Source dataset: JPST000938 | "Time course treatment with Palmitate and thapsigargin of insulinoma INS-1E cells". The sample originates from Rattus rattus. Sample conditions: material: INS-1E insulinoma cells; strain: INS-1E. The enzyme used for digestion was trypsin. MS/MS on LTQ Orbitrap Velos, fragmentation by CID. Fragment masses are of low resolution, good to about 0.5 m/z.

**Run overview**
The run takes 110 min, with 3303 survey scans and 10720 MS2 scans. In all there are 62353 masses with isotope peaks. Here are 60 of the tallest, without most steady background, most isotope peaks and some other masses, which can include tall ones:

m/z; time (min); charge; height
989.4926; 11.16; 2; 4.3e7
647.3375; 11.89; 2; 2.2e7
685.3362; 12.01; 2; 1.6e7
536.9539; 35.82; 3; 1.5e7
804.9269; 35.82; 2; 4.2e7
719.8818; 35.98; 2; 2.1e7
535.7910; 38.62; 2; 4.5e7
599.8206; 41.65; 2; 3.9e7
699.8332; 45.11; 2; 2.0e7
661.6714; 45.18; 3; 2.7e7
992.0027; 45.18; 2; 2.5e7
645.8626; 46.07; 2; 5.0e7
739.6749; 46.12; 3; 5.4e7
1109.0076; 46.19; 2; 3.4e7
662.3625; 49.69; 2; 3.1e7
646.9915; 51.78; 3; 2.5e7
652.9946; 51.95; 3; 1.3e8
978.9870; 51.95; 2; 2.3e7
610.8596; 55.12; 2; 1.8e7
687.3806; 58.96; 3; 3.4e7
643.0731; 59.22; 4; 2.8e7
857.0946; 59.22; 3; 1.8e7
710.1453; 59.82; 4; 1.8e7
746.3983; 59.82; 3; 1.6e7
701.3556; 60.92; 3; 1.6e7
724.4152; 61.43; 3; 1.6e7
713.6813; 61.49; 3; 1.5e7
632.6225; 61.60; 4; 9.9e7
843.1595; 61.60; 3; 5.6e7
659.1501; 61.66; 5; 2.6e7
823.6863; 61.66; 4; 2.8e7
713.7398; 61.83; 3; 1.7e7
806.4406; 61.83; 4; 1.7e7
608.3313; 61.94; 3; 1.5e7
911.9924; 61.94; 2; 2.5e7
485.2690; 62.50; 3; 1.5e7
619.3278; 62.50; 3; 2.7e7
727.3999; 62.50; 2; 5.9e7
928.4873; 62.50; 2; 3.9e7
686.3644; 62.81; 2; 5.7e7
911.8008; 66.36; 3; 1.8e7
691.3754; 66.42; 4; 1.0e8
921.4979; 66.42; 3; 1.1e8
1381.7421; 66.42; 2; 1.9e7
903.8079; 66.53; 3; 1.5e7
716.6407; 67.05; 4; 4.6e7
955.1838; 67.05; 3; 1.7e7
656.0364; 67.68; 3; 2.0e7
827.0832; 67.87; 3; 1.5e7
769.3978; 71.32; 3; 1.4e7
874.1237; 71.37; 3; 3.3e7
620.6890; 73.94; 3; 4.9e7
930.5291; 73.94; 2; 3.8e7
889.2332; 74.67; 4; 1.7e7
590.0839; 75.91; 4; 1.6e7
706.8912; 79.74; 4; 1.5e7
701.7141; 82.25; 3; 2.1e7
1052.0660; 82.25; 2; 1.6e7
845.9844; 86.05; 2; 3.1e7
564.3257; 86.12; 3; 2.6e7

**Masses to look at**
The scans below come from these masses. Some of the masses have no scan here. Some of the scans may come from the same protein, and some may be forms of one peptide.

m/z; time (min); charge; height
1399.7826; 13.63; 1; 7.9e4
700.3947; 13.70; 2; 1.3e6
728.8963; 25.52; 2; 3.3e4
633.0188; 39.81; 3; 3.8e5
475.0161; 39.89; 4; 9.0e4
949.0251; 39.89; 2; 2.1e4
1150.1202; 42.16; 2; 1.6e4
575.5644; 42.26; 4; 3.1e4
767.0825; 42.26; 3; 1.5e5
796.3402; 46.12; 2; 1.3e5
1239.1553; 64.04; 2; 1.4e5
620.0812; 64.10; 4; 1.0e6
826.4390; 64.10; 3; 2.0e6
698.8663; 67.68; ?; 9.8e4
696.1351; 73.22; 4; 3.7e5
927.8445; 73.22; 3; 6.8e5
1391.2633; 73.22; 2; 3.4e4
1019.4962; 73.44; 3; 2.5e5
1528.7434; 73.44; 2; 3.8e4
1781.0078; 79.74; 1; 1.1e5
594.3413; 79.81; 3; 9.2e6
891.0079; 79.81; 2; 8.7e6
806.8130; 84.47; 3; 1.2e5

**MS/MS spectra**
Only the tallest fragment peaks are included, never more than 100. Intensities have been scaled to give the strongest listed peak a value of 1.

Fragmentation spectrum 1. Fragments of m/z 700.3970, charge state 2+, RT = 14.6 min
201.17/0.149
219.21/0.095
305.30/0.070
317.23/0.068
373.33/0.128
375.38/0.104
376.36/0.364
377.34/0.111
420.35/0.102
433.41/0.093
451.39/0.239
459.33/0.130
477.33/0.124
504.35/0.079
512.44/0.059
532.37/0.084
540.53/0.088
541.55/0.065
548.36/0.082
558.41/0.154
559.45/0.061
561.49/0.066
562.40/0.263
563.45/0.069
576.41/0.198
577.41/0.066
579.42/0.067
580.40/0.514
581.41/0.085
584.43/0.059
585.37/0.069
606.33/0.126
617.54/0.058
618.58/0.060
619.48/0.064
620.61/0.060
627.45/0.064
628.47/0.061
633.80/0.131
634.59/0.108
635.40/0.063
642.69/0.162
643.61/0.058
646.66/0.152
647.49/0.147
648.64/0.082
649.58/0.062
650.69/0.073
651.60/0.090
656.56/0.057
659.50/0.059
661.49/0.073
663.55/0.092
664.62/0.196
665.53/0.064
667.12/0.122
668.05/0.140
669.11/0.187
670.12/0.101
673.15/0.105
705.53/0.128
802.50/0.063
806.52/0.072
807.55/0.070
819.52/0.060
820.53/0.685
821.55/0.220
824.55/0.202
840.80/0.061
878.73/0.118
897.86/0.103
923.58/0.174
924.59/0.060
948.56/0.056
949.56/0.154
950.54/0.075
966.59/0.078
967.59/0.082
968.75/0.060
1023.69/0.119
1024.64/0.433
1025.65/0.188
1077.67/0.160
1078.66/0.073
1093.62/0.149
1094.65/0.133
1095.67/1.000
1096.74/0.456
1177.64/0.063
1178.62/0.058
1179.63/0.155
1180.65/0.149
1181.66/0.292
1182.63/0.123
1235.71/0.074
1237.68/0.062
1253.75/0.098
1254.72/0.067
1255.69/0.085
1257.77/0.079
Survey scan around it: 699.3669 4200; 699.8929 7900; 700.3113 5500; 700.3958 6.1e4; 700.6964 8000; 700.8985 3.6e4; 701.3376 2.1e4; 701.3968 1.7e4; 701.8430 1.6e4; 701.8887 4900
Rank 1: (itraq8)-ATVEDEK(itraq8)
Estimated confidence: near certain, 99%
Protein: Heat shock cognate 71 kDa protein (Hspa8, P63018, Rattus norvegicus)
Peak identities:
376.36	b1
377.34	b1+i
433.41	y1-18
451.39	y1
459.33	b2-18
477.33	b2
548.36	a3
558.41	b3-18
562.40	y2-18
576.41	b3
577.41	b3+i
580.40	y2
581.41	y2+i
705.53	b4
802.50	b5-18
806.52	y4-18
820.53	b5
821.55	b5+i
824.55	y4
923.58	y5
924.59	y5+i
949.56	b6
950.54	b6+i
1024.64	y6
1025.65	y6+i

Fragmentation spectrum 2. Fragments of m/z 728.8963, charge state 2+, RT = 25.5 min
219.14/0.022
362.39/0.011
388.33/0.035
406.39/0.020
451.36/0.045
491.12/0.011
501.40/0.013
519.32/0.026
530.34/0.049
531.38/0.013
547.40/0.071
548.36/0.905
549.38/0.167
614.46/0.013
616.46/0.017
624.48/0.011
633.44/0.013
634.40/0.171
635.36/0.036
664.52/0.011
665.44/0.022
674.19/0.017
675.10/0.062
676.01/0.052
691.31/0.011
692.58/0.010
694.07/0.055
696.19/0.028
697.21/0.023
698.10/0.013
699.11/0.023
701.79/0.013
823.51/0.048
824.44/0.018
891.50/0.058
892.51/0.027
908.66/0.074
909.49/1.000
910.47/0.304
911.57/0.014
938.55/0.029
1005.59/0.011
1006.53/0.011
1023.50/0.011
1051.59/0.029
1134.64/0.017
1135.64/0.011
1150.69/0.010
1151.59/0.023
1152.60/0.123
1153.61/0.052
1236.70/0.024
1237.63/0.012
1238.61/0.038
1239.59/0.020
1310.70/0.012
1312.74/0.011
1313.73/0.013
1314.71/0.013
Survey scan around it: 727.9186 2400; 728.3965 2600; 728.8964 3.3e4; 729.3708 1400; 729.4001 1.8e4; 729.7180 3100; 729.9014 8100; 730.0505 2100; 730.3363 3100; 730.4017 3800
Rank 1: (itraq8)-TLDC(cam)DPK(itraq8)
Estimated confidence: very likely, 95%
Protein: Glutamine synthetase (Glul, P09606, Rattus norvegicus)
Peak identities:
451.36	y1
519.32	b2
530.34	y2-18
548.36	y2
549.38	y2+i
634.40	b3
635.36	b3+i
823.51	y4
824.44	y4+i
891.50	b5-18
892.51	b5-18+i
909.49	b5
910.47	b5+i
938.55	y5
1051.59	y6

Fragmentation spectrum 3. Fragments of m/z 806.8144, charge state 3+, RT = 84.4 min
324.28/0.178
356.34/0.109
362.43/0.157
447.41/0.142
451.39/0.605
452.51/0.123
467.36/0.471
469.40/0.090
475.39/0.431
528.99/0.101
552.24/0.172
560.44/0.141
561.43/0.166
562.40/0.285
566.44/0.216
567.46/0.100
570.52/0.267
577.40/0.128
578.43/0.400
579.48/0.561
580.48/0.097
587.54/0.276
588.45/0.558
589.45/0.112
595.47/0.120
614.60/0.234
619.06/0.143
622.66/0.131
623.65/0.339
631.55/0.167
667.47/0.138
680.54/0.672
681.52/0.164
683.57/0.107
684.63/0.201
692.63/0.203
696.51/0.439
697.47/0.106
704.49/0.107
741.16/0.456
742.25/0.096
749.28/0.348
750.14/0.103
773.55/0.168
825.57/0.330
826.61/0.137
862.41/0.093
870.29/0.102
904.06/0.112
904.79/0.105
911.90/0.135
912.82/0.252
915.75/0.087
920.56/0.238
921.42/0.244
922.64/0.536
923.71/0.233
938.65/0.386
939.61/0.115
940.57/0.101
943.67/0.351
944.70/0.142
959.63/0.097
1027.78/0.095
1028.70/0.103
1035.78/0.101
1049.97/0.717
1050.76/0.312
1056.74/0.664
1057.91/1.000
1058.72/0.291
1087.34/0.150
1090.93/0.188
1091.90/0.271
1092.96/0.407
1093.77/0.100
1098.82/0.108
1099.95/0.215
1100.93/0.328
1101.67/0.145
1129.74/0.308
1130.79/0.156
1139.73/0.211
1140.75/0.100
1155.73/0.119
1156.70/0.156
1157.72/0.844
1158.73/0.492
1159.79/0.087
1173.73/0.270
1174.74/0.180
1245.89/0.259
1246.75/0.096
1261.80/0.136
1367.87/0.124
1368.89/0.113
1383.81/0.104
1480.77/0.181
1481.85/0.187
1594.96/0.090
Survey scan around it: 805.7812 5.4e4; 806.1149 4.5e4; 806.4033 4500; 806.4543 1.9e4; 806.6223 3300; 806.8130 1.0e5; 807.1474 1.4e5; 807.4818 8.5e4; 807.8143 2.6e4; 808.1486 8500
Rank 1: unknown

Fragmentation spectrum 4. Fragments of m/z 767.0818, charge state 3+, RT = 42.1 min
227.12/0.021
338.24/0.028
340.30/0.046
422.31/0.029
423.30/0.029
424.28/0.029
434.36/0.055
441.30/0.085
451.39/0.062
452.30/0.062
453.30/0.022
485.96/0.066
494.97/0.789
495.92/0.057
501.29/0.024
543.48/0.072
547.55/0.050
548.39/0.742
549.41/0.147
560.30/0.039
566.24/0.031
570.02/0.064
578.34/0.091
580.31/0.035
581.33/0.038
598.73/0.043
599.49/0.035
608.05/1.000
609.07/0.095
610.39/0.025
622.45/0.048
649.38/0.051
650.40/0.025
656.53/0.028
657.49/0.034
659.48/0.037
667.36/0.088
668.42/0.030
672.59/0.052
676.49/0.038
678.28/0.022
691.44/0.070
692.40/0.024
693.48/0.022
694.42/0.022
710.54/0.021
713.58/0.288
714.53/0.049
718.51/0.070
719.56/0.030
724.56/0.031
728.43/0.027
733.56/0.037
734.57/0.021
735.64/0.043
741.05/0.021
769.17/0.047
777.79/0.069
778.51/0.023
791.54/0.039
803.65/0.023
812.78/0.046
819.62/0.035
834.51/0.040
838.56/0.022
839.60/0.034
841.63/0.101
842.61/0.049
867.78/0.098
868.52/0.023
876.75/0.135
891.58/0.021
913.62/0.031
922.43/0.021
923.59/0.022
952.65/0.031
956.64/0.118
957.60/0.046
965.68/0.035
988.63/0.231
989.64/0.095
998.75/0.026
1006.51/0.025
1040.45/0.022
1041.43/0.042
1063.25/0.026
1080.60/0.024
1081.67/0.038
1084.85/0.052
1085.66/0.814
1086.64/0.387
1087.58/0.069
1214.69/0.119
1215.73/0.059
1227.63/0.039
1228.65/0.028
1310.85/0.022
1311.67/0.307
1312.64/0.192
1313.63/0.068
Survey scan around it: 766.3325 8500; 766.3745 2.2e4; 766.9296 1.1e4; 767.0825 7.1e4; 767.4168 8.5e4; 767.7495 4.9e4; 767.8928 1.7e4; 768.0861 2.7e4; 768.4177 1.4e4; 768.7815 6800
Rank 1: (itraq8)-EGSPAPLEPEPGASQPK(itraq8)
Estimated confidence: near certain, 99%
Protein: protein-ribulosamine 3-kinase (Fn3krp, F7F739, Rattus norvegicus)
Peak identities:
451.39	y1
494.97	y7(2+)
548.39	y2
549.41	y2+i
560.30	b3-18
578.34	b3
608.05	y9(2+)
659.48	y3-17
676.49	y3
728.43	b5-18
834.51	y5
867.78	b15-18(2+)
876.75	b15(2+)
891.58	y6
956.64	b7
957.60	b7+i
988.63	y7
989.64	y7+i
1085.66	b8
1086.64	b8+i
1214.69	y9
1215.73	y9+i
1311.67	b10
1312.64	b10+i

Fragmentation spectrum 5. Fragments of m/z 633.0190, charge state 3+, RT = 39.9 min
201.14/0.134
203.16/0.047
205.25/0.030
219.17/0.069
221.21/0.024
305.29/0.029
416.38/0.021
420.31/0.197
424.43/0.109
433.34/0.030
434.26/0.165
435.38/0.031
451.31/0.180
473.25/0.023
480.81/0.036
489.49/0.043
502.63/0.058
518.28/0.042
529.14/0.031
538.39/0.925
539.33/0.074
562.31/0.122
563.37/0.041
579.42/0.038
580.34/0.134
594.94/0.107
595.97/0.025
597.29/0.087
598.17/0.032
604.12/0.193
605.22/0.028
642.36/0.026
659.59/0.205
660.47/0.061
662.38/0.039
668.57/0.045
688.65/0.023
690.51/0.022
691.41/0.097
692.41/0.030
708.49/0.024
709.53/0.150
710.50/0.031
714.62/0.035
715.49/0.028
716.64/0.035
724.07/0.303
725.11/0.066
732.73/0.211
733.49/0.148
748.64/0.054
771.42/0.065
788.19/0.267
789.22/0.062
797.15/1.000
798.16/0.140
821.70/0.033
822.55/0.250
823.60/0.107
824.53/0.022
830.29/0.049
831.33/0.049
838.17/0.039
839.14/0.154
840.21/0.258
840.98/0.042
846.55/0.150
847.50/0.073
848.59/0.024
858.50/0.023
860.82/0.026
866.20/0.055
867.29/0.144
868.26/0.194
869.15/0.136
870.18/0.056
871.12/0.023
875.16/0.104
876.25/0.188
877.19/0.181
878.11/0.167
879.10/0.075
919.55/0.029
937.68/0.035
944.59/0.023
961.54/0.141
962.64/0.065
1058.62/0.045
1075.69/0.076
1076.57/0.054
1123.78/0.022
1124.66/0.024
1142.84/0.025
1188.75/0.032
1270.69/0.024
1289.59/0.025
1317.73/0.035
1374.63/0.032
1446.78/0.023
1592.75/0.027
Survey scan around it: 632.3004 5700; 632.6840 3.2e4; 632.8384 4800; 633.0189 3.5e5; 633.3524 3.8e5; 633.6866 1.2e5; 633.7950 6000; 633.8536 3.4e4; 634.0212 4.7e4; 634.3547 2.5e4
Rank 1: (itraq8)-EQERLDIEEK(itraq8)
Estimated confidence: near certain, 99%
Protein: Kinesin-like protein (Kif3a, A0A8I6AP89, Rattus norvegicus)
Peak identities:
424.43	b4(2+)
433.34	y1-18
434.26	b1
435.38	b1+i
451.31	y1
480.81	b5(2+)
538.39	b6(2+)
562.31	b2
580.34	y2
594.94	b7(2+) or y7-18(2+)
604.12	y7(2+)
659.59	b8(2+) or y8-18(2+)
668.57	y8(2+)
691.41	b3
709.53	y3
710.50	y3+i
724.07	b9(2+)
732.73	y9(2+)
822.55	y4
823.60	y4+i
919.55	y5-18
1075.69	b6
1076.57	b6+i
1188.75	b7
1317.73	b8
1446.78	b9

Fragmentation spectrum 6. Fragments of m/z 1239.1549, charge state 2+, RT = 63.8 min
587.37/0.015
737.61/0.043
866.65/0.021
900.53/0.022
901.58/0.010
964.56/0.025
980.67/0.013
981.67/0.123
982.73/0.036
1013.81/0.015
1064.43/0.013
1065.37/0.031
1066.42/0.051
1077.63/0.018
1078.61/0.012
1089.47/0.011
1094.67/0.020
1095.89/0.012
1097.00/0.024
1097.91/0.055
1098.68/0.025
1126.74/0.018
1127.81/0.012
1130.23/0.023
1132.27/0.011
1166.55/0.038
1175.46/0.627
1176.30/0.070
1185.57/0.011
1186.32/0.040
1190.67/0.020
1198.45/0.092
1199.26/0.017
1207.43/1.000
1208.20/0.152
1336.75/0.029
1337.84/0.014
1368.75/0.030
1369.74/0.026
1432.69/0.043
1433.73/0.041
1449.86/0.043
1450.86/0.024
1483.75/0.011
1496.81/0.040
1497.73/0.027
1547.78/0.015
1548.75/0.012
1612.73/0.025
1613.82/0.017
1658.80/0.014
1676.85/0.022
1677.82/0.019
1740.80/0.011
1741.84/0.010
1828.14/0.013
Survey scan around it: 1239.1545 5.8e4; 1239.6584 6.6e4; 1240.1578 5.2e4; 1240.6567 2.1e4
Rank 1: (itraq8)-K(itraq8)EDLELIM(ox)TEM(ox)EISR
Estimated confidence: very likely, 90%
Protein: Huntingtin interacting protein K (Hypk, A0ABK0LRE4, Rattus norvegicus)
Peak identities:
737.61	b1
866.65	b2
964.56	b3-17
981.67	b3
982.73	b3+i
1336.75	b6
1337.84	b6+i
1449.86	b7
1450.86	b7+i
1496.81	y12
1497.73	y12+i

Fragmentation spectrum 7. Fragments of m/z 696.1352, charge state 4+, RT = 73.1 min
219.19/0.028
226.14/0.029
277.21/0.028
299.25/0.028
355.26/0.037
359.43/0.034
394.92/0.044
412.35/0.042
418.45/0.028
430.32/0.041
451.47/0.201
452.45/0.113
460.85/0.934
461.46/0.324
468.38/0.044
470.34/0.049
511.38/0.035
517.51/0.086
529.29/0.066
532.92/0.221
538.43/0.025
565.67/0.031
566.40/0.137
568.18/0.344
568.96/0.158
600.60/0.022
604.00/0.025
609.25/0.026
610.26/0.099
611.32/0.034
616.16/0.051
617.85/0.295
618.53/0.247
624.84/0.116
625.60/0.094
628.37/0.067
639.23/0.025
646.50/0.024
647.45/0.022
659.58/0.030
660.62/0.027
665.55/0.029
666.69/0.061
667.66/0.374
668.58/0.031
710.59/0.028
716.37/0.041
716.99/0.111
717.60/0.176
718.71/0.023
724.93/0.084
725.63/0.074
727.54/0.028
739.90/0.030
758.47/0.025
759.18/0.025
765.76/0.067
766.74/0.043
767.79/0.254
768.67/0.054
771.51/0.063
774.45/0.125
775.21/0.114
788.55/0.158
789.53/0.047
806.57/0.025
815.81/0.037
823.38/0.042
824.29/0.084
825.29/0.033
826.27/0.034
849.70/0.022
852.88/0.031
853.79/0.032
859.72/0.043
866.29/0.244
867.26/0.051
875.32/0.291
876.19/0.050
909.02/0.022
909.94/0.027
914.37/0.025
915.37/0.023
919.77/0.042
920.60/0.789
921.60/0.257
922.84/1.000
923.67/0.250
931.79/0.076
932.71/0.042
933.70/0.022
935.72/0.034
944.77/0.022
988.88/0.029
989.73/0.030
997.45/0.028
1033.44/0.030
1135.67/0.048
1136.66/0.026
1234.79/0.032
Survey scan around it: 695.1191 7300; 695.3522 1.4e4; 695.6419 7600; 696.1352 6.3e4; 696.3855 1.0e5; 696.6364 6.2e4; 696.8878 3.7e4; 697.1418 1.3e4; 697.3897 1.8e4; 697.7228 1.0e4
Rank 1: (itraq8)-INNAAFEAVVVTNTIPQEDK(itraq8)
Estimated confidence: near certain, 99%
Protein: Ribose-phosphate pyrophosphokinase 2 (Prps2, P09330, Rattus norvegicus)
Peak identities:
418.45	b1
451.47	y1
460.85	y5(2+)
517.51	y6(2+)
532.92	b7(2+)
566.40	y2
568.18	y7(2+)
618.53	a3
624.84	y8(2+)
646.50	b3
667.66	b10(2+)
716.99	b11(2+)
717.60	b4
718.71	b4+i
724.93	y10(2+)
767.79	b12(2+)
771.51	b5-17
774.45	y11(2+)
788.55	b5
789.53	b5+i
824.29	y12(2+)
859.72	y13(2+)
866.29	b14-18(2+)
875.32	b14(2+)
920.60	y5
921.60	y5+i
922.84	b15-18(2+)
935.72	b6
1135.67	b8
1136.66	b8+i
1234.79	b9

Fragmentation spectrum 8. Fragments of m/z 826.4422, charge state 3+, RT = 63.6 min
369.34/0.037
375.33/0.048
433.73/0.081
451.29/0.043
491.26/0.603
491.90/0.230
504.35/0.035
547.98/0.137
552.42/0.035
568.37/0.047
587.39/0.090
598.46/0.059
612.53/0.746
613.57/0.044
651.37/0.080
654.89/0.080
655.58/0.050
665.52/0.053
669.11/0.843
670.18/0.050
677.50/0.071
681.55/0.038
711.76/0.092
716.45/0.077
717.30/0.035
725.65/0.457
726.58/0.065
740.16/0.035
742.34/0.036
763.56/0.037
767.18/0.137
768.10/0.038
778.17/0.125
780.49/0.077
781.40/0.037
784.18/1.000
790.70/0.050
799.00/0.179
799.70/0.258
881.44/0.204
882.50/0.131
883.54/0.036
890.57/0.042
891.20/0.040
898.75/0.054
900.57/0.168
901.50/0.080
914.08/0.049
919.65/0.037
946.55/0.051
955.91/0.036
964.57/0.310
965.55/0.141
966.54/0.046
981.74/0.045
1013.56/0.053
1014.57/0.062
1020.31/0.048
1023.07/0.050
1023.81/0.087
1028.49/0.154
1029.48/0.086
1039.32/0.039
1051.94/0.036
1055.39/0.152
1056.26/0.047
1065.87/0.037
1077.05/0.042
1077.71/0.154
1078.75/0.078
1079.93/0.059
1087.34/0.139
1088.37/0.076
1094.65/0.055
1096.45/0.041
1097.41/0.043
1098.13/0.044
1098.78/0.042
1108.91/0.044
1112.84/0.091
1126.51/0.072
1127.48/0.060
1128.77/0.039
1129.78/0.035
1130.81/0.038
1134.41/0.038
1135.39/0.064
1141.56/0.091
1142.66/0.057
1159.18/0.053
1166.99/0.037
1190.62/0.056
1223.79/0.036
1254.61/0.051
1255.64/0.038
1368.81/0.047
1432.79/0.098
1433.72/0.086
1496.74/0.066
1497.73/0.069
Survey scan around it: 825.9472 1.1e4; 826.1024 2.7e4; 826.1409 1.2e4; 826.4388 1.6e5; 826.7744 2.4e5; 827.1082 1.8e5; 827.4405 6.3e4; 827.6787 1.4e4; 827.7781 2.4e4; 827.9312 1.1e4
Rank 1: (itraq8)-K(itraq8)EDLELIM(ox)TEM(ox)EISR
Estimated confidence: near certain, 99%
Protein: Huntingtin interacting protein K (Hypk, A0ABK0LRE4, Rattus norvegicus)
Peak identities:
375.33	y3
433.73	b2(2+)
491.26	b3(2+)
504.35	y4
547.98	b4(2+)
612.53	b5(2+)
651.37	y5
669.11	b6(2+)
725.65	b7(2+)
780.49	y6
781.40	y6+i
799.00	b8(2+)
881.44	y7
882.50	y7+i
914.08	b10(2+)
964.57	b3-17
965.55	b3-17+i
981.74	b3
1028.49	y8
1029.48	y8+i
1077.71	b4-17
1078.75	b4-17+i
1094.65	b4
1141.56	y9
1142.66	y9+i
1223.79	b5
1254.61	y10
1255.64	y10+i
1496.74	y12
1497.73	y12+i

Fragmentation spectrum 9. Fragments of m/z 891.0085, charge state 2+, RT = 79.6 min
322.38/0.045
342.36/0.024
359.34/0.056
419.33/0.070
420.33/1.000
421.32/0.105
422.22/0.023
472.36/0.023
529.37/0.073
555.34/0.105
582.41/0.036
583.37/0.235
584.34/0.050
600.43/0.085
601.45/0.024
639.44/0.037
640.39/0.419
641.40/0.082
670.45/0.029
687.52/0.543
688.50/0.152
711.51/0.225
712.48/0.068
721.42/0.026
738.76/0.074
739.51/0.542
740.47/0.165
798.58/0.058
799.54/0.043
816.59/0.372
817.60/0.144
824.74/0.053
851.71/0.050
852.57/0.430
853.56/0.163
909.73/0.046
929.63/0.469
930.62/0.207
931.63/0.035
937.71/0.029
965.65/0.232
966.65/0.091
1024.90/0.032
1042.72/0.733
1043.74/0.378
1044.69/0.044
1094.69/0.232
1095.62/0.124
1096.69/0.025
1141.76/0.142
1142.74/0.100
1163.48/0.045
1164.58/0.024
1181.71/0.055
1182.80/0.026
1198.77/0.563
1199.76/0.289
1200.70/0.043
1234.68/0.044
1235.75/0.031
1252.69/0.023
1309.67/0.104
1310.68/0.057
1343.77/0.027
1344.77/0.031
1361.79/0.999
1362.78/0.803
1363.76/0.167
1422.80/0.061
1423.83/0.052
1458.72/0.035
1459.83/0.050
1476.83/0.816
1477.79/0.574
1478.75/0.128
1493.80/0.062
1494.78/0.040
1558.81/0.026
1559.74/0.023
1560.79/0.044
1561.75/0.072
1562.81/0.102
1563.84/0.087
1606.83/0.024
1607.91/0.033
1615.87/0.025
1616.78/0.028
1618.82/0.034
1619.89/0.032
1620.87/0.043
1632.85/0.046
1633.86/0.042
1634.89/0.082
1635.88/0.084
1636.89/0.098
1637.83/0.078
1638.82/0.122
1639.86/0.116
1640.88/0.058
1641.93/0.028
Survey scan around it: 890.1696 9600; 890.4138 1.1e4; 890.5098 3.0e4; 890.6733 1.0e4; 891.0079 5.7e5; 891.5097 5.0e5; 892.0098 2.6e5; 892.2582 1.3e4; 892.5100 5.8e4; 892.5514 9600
Rank 1: (itraq8)-DYGVLLESAGIALR
Estimated confidence: near certain, 99%
Protein: Thioredoxin-dependent peroxide reductase, mitochondrial (Prdx3, Q9Z0V6, Rattus norvegicus)
Peak identities:
342.36	y3-17
359.34	y3
420.33	b1
421.32	b1+i
472.36	y4
529.37	y5
555.34	a2
582.41	y6-18
583.37	b2
584.34	b2+i
600.43	y6
601.45	y6+i
640.39	b3
641.40	b3+i
670.45	y7-17
687.52	y7
688.50	y7+i
711.51	a4
721.42	b4-18
739.51	b4
740.47	b4+i
798.58	y8-18
816.59	y8
817.60	y8+i
852.57	b5
853.56	b5+i
929.63	y9
930.62	y9+i
937.71	a6
965.65	b6
966.65	b6+i
1042.72	y10
1043.74	y10+i
1094.69	b7
1095.62	b7+i
1141.76	y11
1142.74	y11+i
1181.71	b8
1182.80	b8+i
1198.77	y12
1199.76	y12+i
1234.68	b9-18
1235.75	b9-18+i
1252.69	b9
1309.67	b10
1310.68	b10+i
1343.77	y13-18
1344.77	y13-17
1361.79	y13
1362.78	y13+i
1422.80	b11
1423.83	b11+i
1493.80	b12
1494.78	b12+i

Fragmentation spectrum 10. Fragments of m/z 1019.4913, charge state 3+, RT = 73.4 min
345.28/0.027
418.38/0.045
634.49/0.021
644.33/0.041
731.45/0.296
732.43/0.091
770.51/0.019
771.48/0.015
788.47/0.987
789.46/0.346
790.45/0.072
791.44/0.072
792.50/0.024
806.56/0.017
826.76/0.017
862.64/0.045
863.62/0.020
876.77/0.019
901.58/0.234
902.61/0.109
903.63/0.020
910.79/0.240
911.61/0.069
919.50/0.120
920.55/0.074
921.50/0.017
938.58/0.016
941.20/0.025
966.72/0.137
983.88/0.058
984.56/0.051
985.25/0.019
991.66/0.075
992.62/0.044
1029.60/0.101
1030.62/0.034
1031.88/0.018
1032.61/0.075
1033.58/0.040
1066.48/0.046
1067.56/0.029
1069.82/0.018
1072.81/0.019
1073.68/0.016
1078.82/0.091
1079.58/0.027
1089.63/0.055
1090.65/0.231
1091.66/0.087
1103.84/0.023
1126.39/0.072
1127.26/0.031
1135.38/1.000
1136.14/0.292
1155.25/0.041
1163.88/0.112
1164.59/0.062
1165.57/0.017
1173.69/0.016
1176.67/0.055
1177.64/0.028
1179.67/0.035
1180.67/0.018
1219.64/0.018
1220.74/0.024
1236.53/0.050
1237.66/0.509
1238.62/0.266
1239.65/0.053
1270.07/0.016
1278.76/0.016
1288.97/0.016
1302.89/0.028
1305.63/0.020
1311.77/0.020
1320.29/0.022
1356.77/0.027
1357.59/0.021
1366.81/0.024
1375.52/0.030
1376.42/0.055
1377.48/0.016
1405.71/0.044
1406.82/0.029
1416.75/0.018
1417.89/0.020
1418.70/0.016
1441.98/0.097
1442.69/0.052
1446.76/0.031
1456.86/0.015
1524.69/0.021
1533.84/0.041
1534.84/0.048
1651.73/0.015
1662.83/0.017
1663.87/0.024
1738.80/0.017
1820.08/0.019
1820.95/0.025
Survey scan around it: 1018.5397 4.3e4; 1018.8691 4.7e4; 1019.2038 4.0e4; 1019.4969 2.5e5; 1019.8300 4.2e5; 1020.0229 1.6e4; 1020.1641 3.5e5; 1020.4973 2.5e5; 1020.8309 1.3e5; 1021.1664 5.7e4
Rank 1: (itraq8)-ITGTNAEVM(ox)PAQW(diox)EFQIGPC(cam)EGIR
Estimated confidence: very likely, 90%
Protein: Glutamine synthetase (Glul, P09606, Rattus norvegicus)
Peak identities:
345.28	y3
418.38	b1
634.49	y5
731.45	y6
732.43	y6+i
788.47	y7
789.46	y7+i
862.64	b6
863.62	b6+i
901.58	y8
902.61	y8+i
910.79	y15(2+)
941.20	b14(2+)
991.66	b7
992.62	b7+i
1029.60	y9
1030.62	y9+i
1078.82	b16(2+)
1090.65	b8
1091.66	b8+i
1135.38	b17(2+)
1163.88	b18(2+)
1176.67	y10
1177.64	y10+i
1220.74	b9-17
1237.66	b9
1238.62	b9+i
1305.63	y11
1320.29	y23(2+)
1356.77	b21(2+)
1405.71	b11
1406.82	b11+i
1441.98	b23(2+)
1533.84	b12
1534.84	b12+i

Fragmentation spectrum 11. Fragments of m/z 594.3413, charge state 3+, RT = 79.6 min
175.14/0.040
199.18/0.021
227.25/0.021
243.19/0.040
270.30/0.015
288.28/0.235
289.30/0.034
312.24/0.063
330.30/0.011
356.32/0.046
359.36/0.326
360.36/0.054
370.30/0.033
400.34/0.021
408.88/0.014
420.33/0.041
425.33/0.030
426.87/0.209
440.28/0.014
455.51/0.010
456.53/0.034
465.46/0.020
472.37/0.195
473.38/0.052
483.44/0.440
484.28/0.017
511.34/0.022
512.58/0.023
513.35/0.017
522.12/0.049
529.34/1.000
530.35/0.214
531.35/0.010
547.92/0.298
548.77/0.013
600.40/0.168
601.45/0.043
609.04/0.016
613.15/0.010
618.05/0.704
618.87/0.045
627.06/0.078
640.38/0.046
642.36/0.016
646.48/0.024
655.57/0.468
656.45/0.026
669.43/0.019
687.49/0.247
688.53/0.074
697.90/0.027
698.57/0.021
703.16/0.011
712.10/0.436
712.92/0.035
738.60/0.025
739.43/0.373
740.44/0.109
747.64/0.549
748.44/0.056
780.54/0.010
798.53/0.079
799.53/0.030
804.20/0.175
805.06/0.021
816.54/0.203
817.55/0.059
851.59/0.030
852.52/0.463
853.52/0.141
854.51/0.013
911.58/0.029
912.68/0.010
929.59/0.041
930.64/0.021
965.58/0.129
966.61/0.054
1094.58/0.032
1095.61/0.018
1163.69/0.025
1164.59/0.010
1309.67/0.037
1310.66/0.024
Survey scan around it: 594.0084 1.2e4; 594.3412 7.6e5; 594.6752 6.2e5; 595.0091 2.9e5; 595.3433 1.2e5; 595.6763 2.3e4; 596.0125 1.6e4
The same neutral mass as scan 9, in a different charge state and at about the same time. Shared peaks include that scan's b10, y3, y4, y5, y6, y7, y8 and y9.
Rank 1: (itraq8)-DYGVLLESAGIALR
Estimated confidence: near certain, 99%
Protein: Thioredoxin-dependent peroxide reductase, mitochondrial (Prdx3, Q9Z0V6, Rattus norvegicus)
Peak identities:
175.14	y1
288.28	y2
359.36	y3
360.36	y3+i
420.33	b1
426.87	b5(2+)
465.46	y9(2+)
472.37	y4
473.38	y4+i
483.44	b6(2+)
511.34	y5-18
529.34	y5
530.35	y5+i
547.92	b7(2+)
600.40	y6
601.45	y6+i
618.05	b9-18(2+)
627.06	b9(2+)
640.38	b3
646.48	b10-18(2+)
655.57	b10(2+)
687.49	y7
688.53	y7+i
712.10	b11(2+)
738.60	b12-18(2+)
739.43	b4
740.44	b4+i
747.64	b12(2+)
798.53	y8-18
799.53	y8-18+i
804.20	b13(2+)
816.54	y8
817.55	y8+i
852.52	b5
853.52	b5+i
911.58	y9-18
912.68	y9-18+i
929.59	y9
930.64	y9+i
965.58	b6
966.61	b6+i
1094.58	b7
1095.61	b7+i
1163.69	b8-18
1164.59	b8-18+i
1309.67	b10
1310.66	b10+i

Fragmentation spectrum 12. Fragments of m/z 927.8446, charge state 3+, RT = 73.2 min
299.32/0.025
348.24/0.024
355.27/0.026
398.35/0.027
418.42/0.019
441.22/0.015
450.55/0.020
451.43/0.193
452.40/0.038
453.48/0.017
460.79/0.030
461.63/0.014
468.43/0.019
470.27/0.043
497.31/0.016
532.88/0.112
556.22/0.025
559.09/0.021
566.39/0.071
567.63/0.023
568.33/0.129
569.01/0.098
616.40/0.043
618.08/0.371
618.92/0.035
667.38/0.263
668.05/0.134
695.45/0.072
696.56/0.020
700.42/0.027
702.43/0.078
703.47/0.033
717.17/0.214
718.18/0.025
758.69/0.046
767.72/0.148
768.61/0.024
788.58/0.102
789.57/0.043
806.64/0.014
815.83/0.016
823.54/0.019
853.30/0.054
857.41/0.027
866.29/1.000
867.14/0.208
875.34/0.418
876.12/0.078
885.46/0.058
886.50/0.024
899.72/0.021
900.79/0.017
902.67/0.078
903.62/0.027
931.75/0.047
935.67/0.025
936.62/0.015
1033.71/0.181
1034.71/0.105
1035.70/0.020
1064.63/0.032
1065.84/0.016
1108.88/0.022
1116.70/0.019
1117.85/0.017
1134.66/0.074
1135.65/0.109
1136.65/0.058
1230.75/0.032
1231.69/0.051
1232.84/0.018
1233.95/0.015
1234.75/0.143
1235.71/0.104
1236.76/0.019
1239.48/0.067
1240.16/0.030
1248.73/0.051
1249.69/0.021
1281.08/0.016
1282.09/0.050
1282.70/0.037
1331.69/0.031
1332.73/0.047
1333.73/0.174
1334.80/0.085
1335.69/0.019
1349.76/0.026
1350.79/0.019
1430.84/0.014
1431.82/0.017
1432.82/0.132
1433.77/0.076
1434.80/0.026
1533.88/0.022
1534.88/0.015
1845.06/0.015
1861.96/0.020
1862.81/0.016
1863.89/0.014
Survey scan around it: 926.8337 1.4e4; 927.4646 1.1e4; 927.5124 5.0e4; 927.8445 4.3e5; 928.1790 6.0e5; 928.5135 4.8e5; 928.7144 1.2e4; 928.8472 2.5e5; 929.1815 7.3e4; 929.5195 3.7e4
The same neutral mass as scan 7, in a different charge state and at about the same time. The peaks in common include scan 7's b9, b10(2+), b11(2+), b12(2+), b14(2+), y1, y2 and y5(2+).
Rank 1: (itraq8)-INNAAFEAVVVTNTIPQEDK(itraq8)
Estimated confidence: near certain, 99%
Protein: Ribose-phosphate pyrophosphokinase 2 (Prps2, P09330, Rattus norvegicus)
Peak identities:
348.24	y3(2+)
451.43	y1
452.40	y1+i
460.79	y5(2+)
532.88	b7(2+)
566.39	y2
618.08	b9(2+)
667.38	b10(2+)
695.45	y3
696.56	y3+i
700.42	b4-17
717.17	b11(2+)
767.72	b12(2+)
788.58	b5
789.57	b5+i
866.29	b14-18(2+)
875.34	b14(2+)
902.67	y5-18
931.75	b15(2+)
935.67	b6
936.62	b6+i
1033.71	y6
1034.71	y6+i
1064.63	b7
1108.88	b18(2+)
1134.66	y7
1135.65	b8
1136.65	b8+i
1230.75	y8-18
1231.69	y8-17
1232.84	y8-17+i
1234.75	b9
1235.71	b9+i
1248.73	y8
1249.69	y8+i
1331.69	y9-18
1332.73	y9-17
1333.73	b10
1334.80	b10+i
1349.76	y9
1350.79	y9+i
1432.82	b11
1433.77	b11+i
1533.88	b12
1534.88	b12+i

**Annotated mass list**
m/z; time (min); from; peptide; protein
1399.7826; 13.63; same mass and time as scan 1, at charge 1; (itraq8)-ATVEDEK(itraq8); Hspa8
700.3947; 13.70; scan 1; (itraq8)-ATVEDEK(itraq8); Hspa8
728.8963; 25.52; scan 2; (itraq8)-TLDC(cam)DPK(itraq8); Glul
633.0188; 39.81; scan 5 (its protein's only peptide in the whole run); (itraq8)-EQERLDIEEK(itraq8); Kif3a (rests on one peptide)
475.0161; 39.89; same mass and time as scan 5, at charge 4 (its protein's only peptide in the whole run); (itraq8)-EQERLDIEEK(itraq8); Kif3a (rests on one peptide)
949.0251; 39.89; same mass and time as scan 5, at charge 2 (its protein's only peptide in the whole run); (itraq8)-EQERLDIEEK(itraq8); Kif3a (rests on one peptide)
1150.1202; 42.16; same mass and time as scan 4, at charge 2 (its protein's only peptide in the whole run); (itraq8)-EGSPAPLEPEPGASQPK(itraq8); Fn3krp (rests on one peptide)
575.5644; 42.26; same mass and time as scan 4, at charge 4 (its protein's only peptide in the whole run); (itraq8)-EGSPAPLEPEPGASQPK(itraq8); Fn3krp (rests on one peptide)
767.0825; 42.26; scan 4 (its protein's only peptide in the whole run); (itraq8)-EGSPAPLEPEPGASQPK(itraq8); Fn3krp (rests on one peptide)
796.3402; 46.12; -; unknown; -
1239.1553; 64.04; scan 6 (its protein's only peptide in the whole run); (itraq8)-K(itraq8)EDLELIM(ox)TEM(ox)EISR; Hypk (rests on one peptide)
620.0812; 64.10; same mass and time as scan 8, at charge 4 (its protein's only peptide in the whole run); (itraq8)-K(itraq8)EDLELIM(ox)TEM(ox)EISR; Hypk (rests on one peptide)
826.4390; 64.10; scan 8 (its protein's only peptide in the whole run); (itraq8)-K(itraq8)EDLELIM(ox)TEM(ox)EISR; Hypk (rests on one peptide)
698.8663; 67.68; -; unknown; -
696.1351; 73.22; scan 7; (itraq8)-INNAAFEAVVVTNTIPQEDK(itraq8); Prps2
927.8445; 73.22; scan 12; (itraq8)-INNAAFEAVVVTNTIPQEDK(itraq8); Prps2
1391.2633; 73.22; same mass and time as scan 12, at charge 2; (itraq8)-INNAAFEAVVVTNTIPQEDK(itraq8); Prps2
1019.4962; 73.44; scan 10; (itraq8)-ITGTNAEVM(ox)PAQW(diox)EFQIGPC(cam)EGIR; Glul
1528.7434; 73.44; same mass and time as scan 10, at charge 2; (itraq8)-ITGTNAEVM(ox)PAQW(diox)EFQIGPC(cam)EGIR; Glul
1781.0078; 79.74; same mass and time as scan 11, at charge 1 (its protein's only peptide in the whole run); (itraq8)-DYGVLLESAGIALR; Prdx3 (rests on one peptide)
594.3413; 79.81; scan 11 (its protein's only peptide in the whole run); (itraq8)-DYGVLLESAGIALR; Prdx3 (rests on one peptide)
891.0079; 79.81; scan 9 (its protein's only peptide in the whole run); (itraq8)-DYGVLLESAGIALR; Prdx3 (rests on one peptide)
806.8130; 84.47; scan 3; unknown; -

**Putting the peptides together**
- Scans 2 and 10: 2 peptides of Glutamine synthetase (Glul, P09606, Rattus norvegicus). These scans cover residues 46-52 and 190-213 of its 373 residues.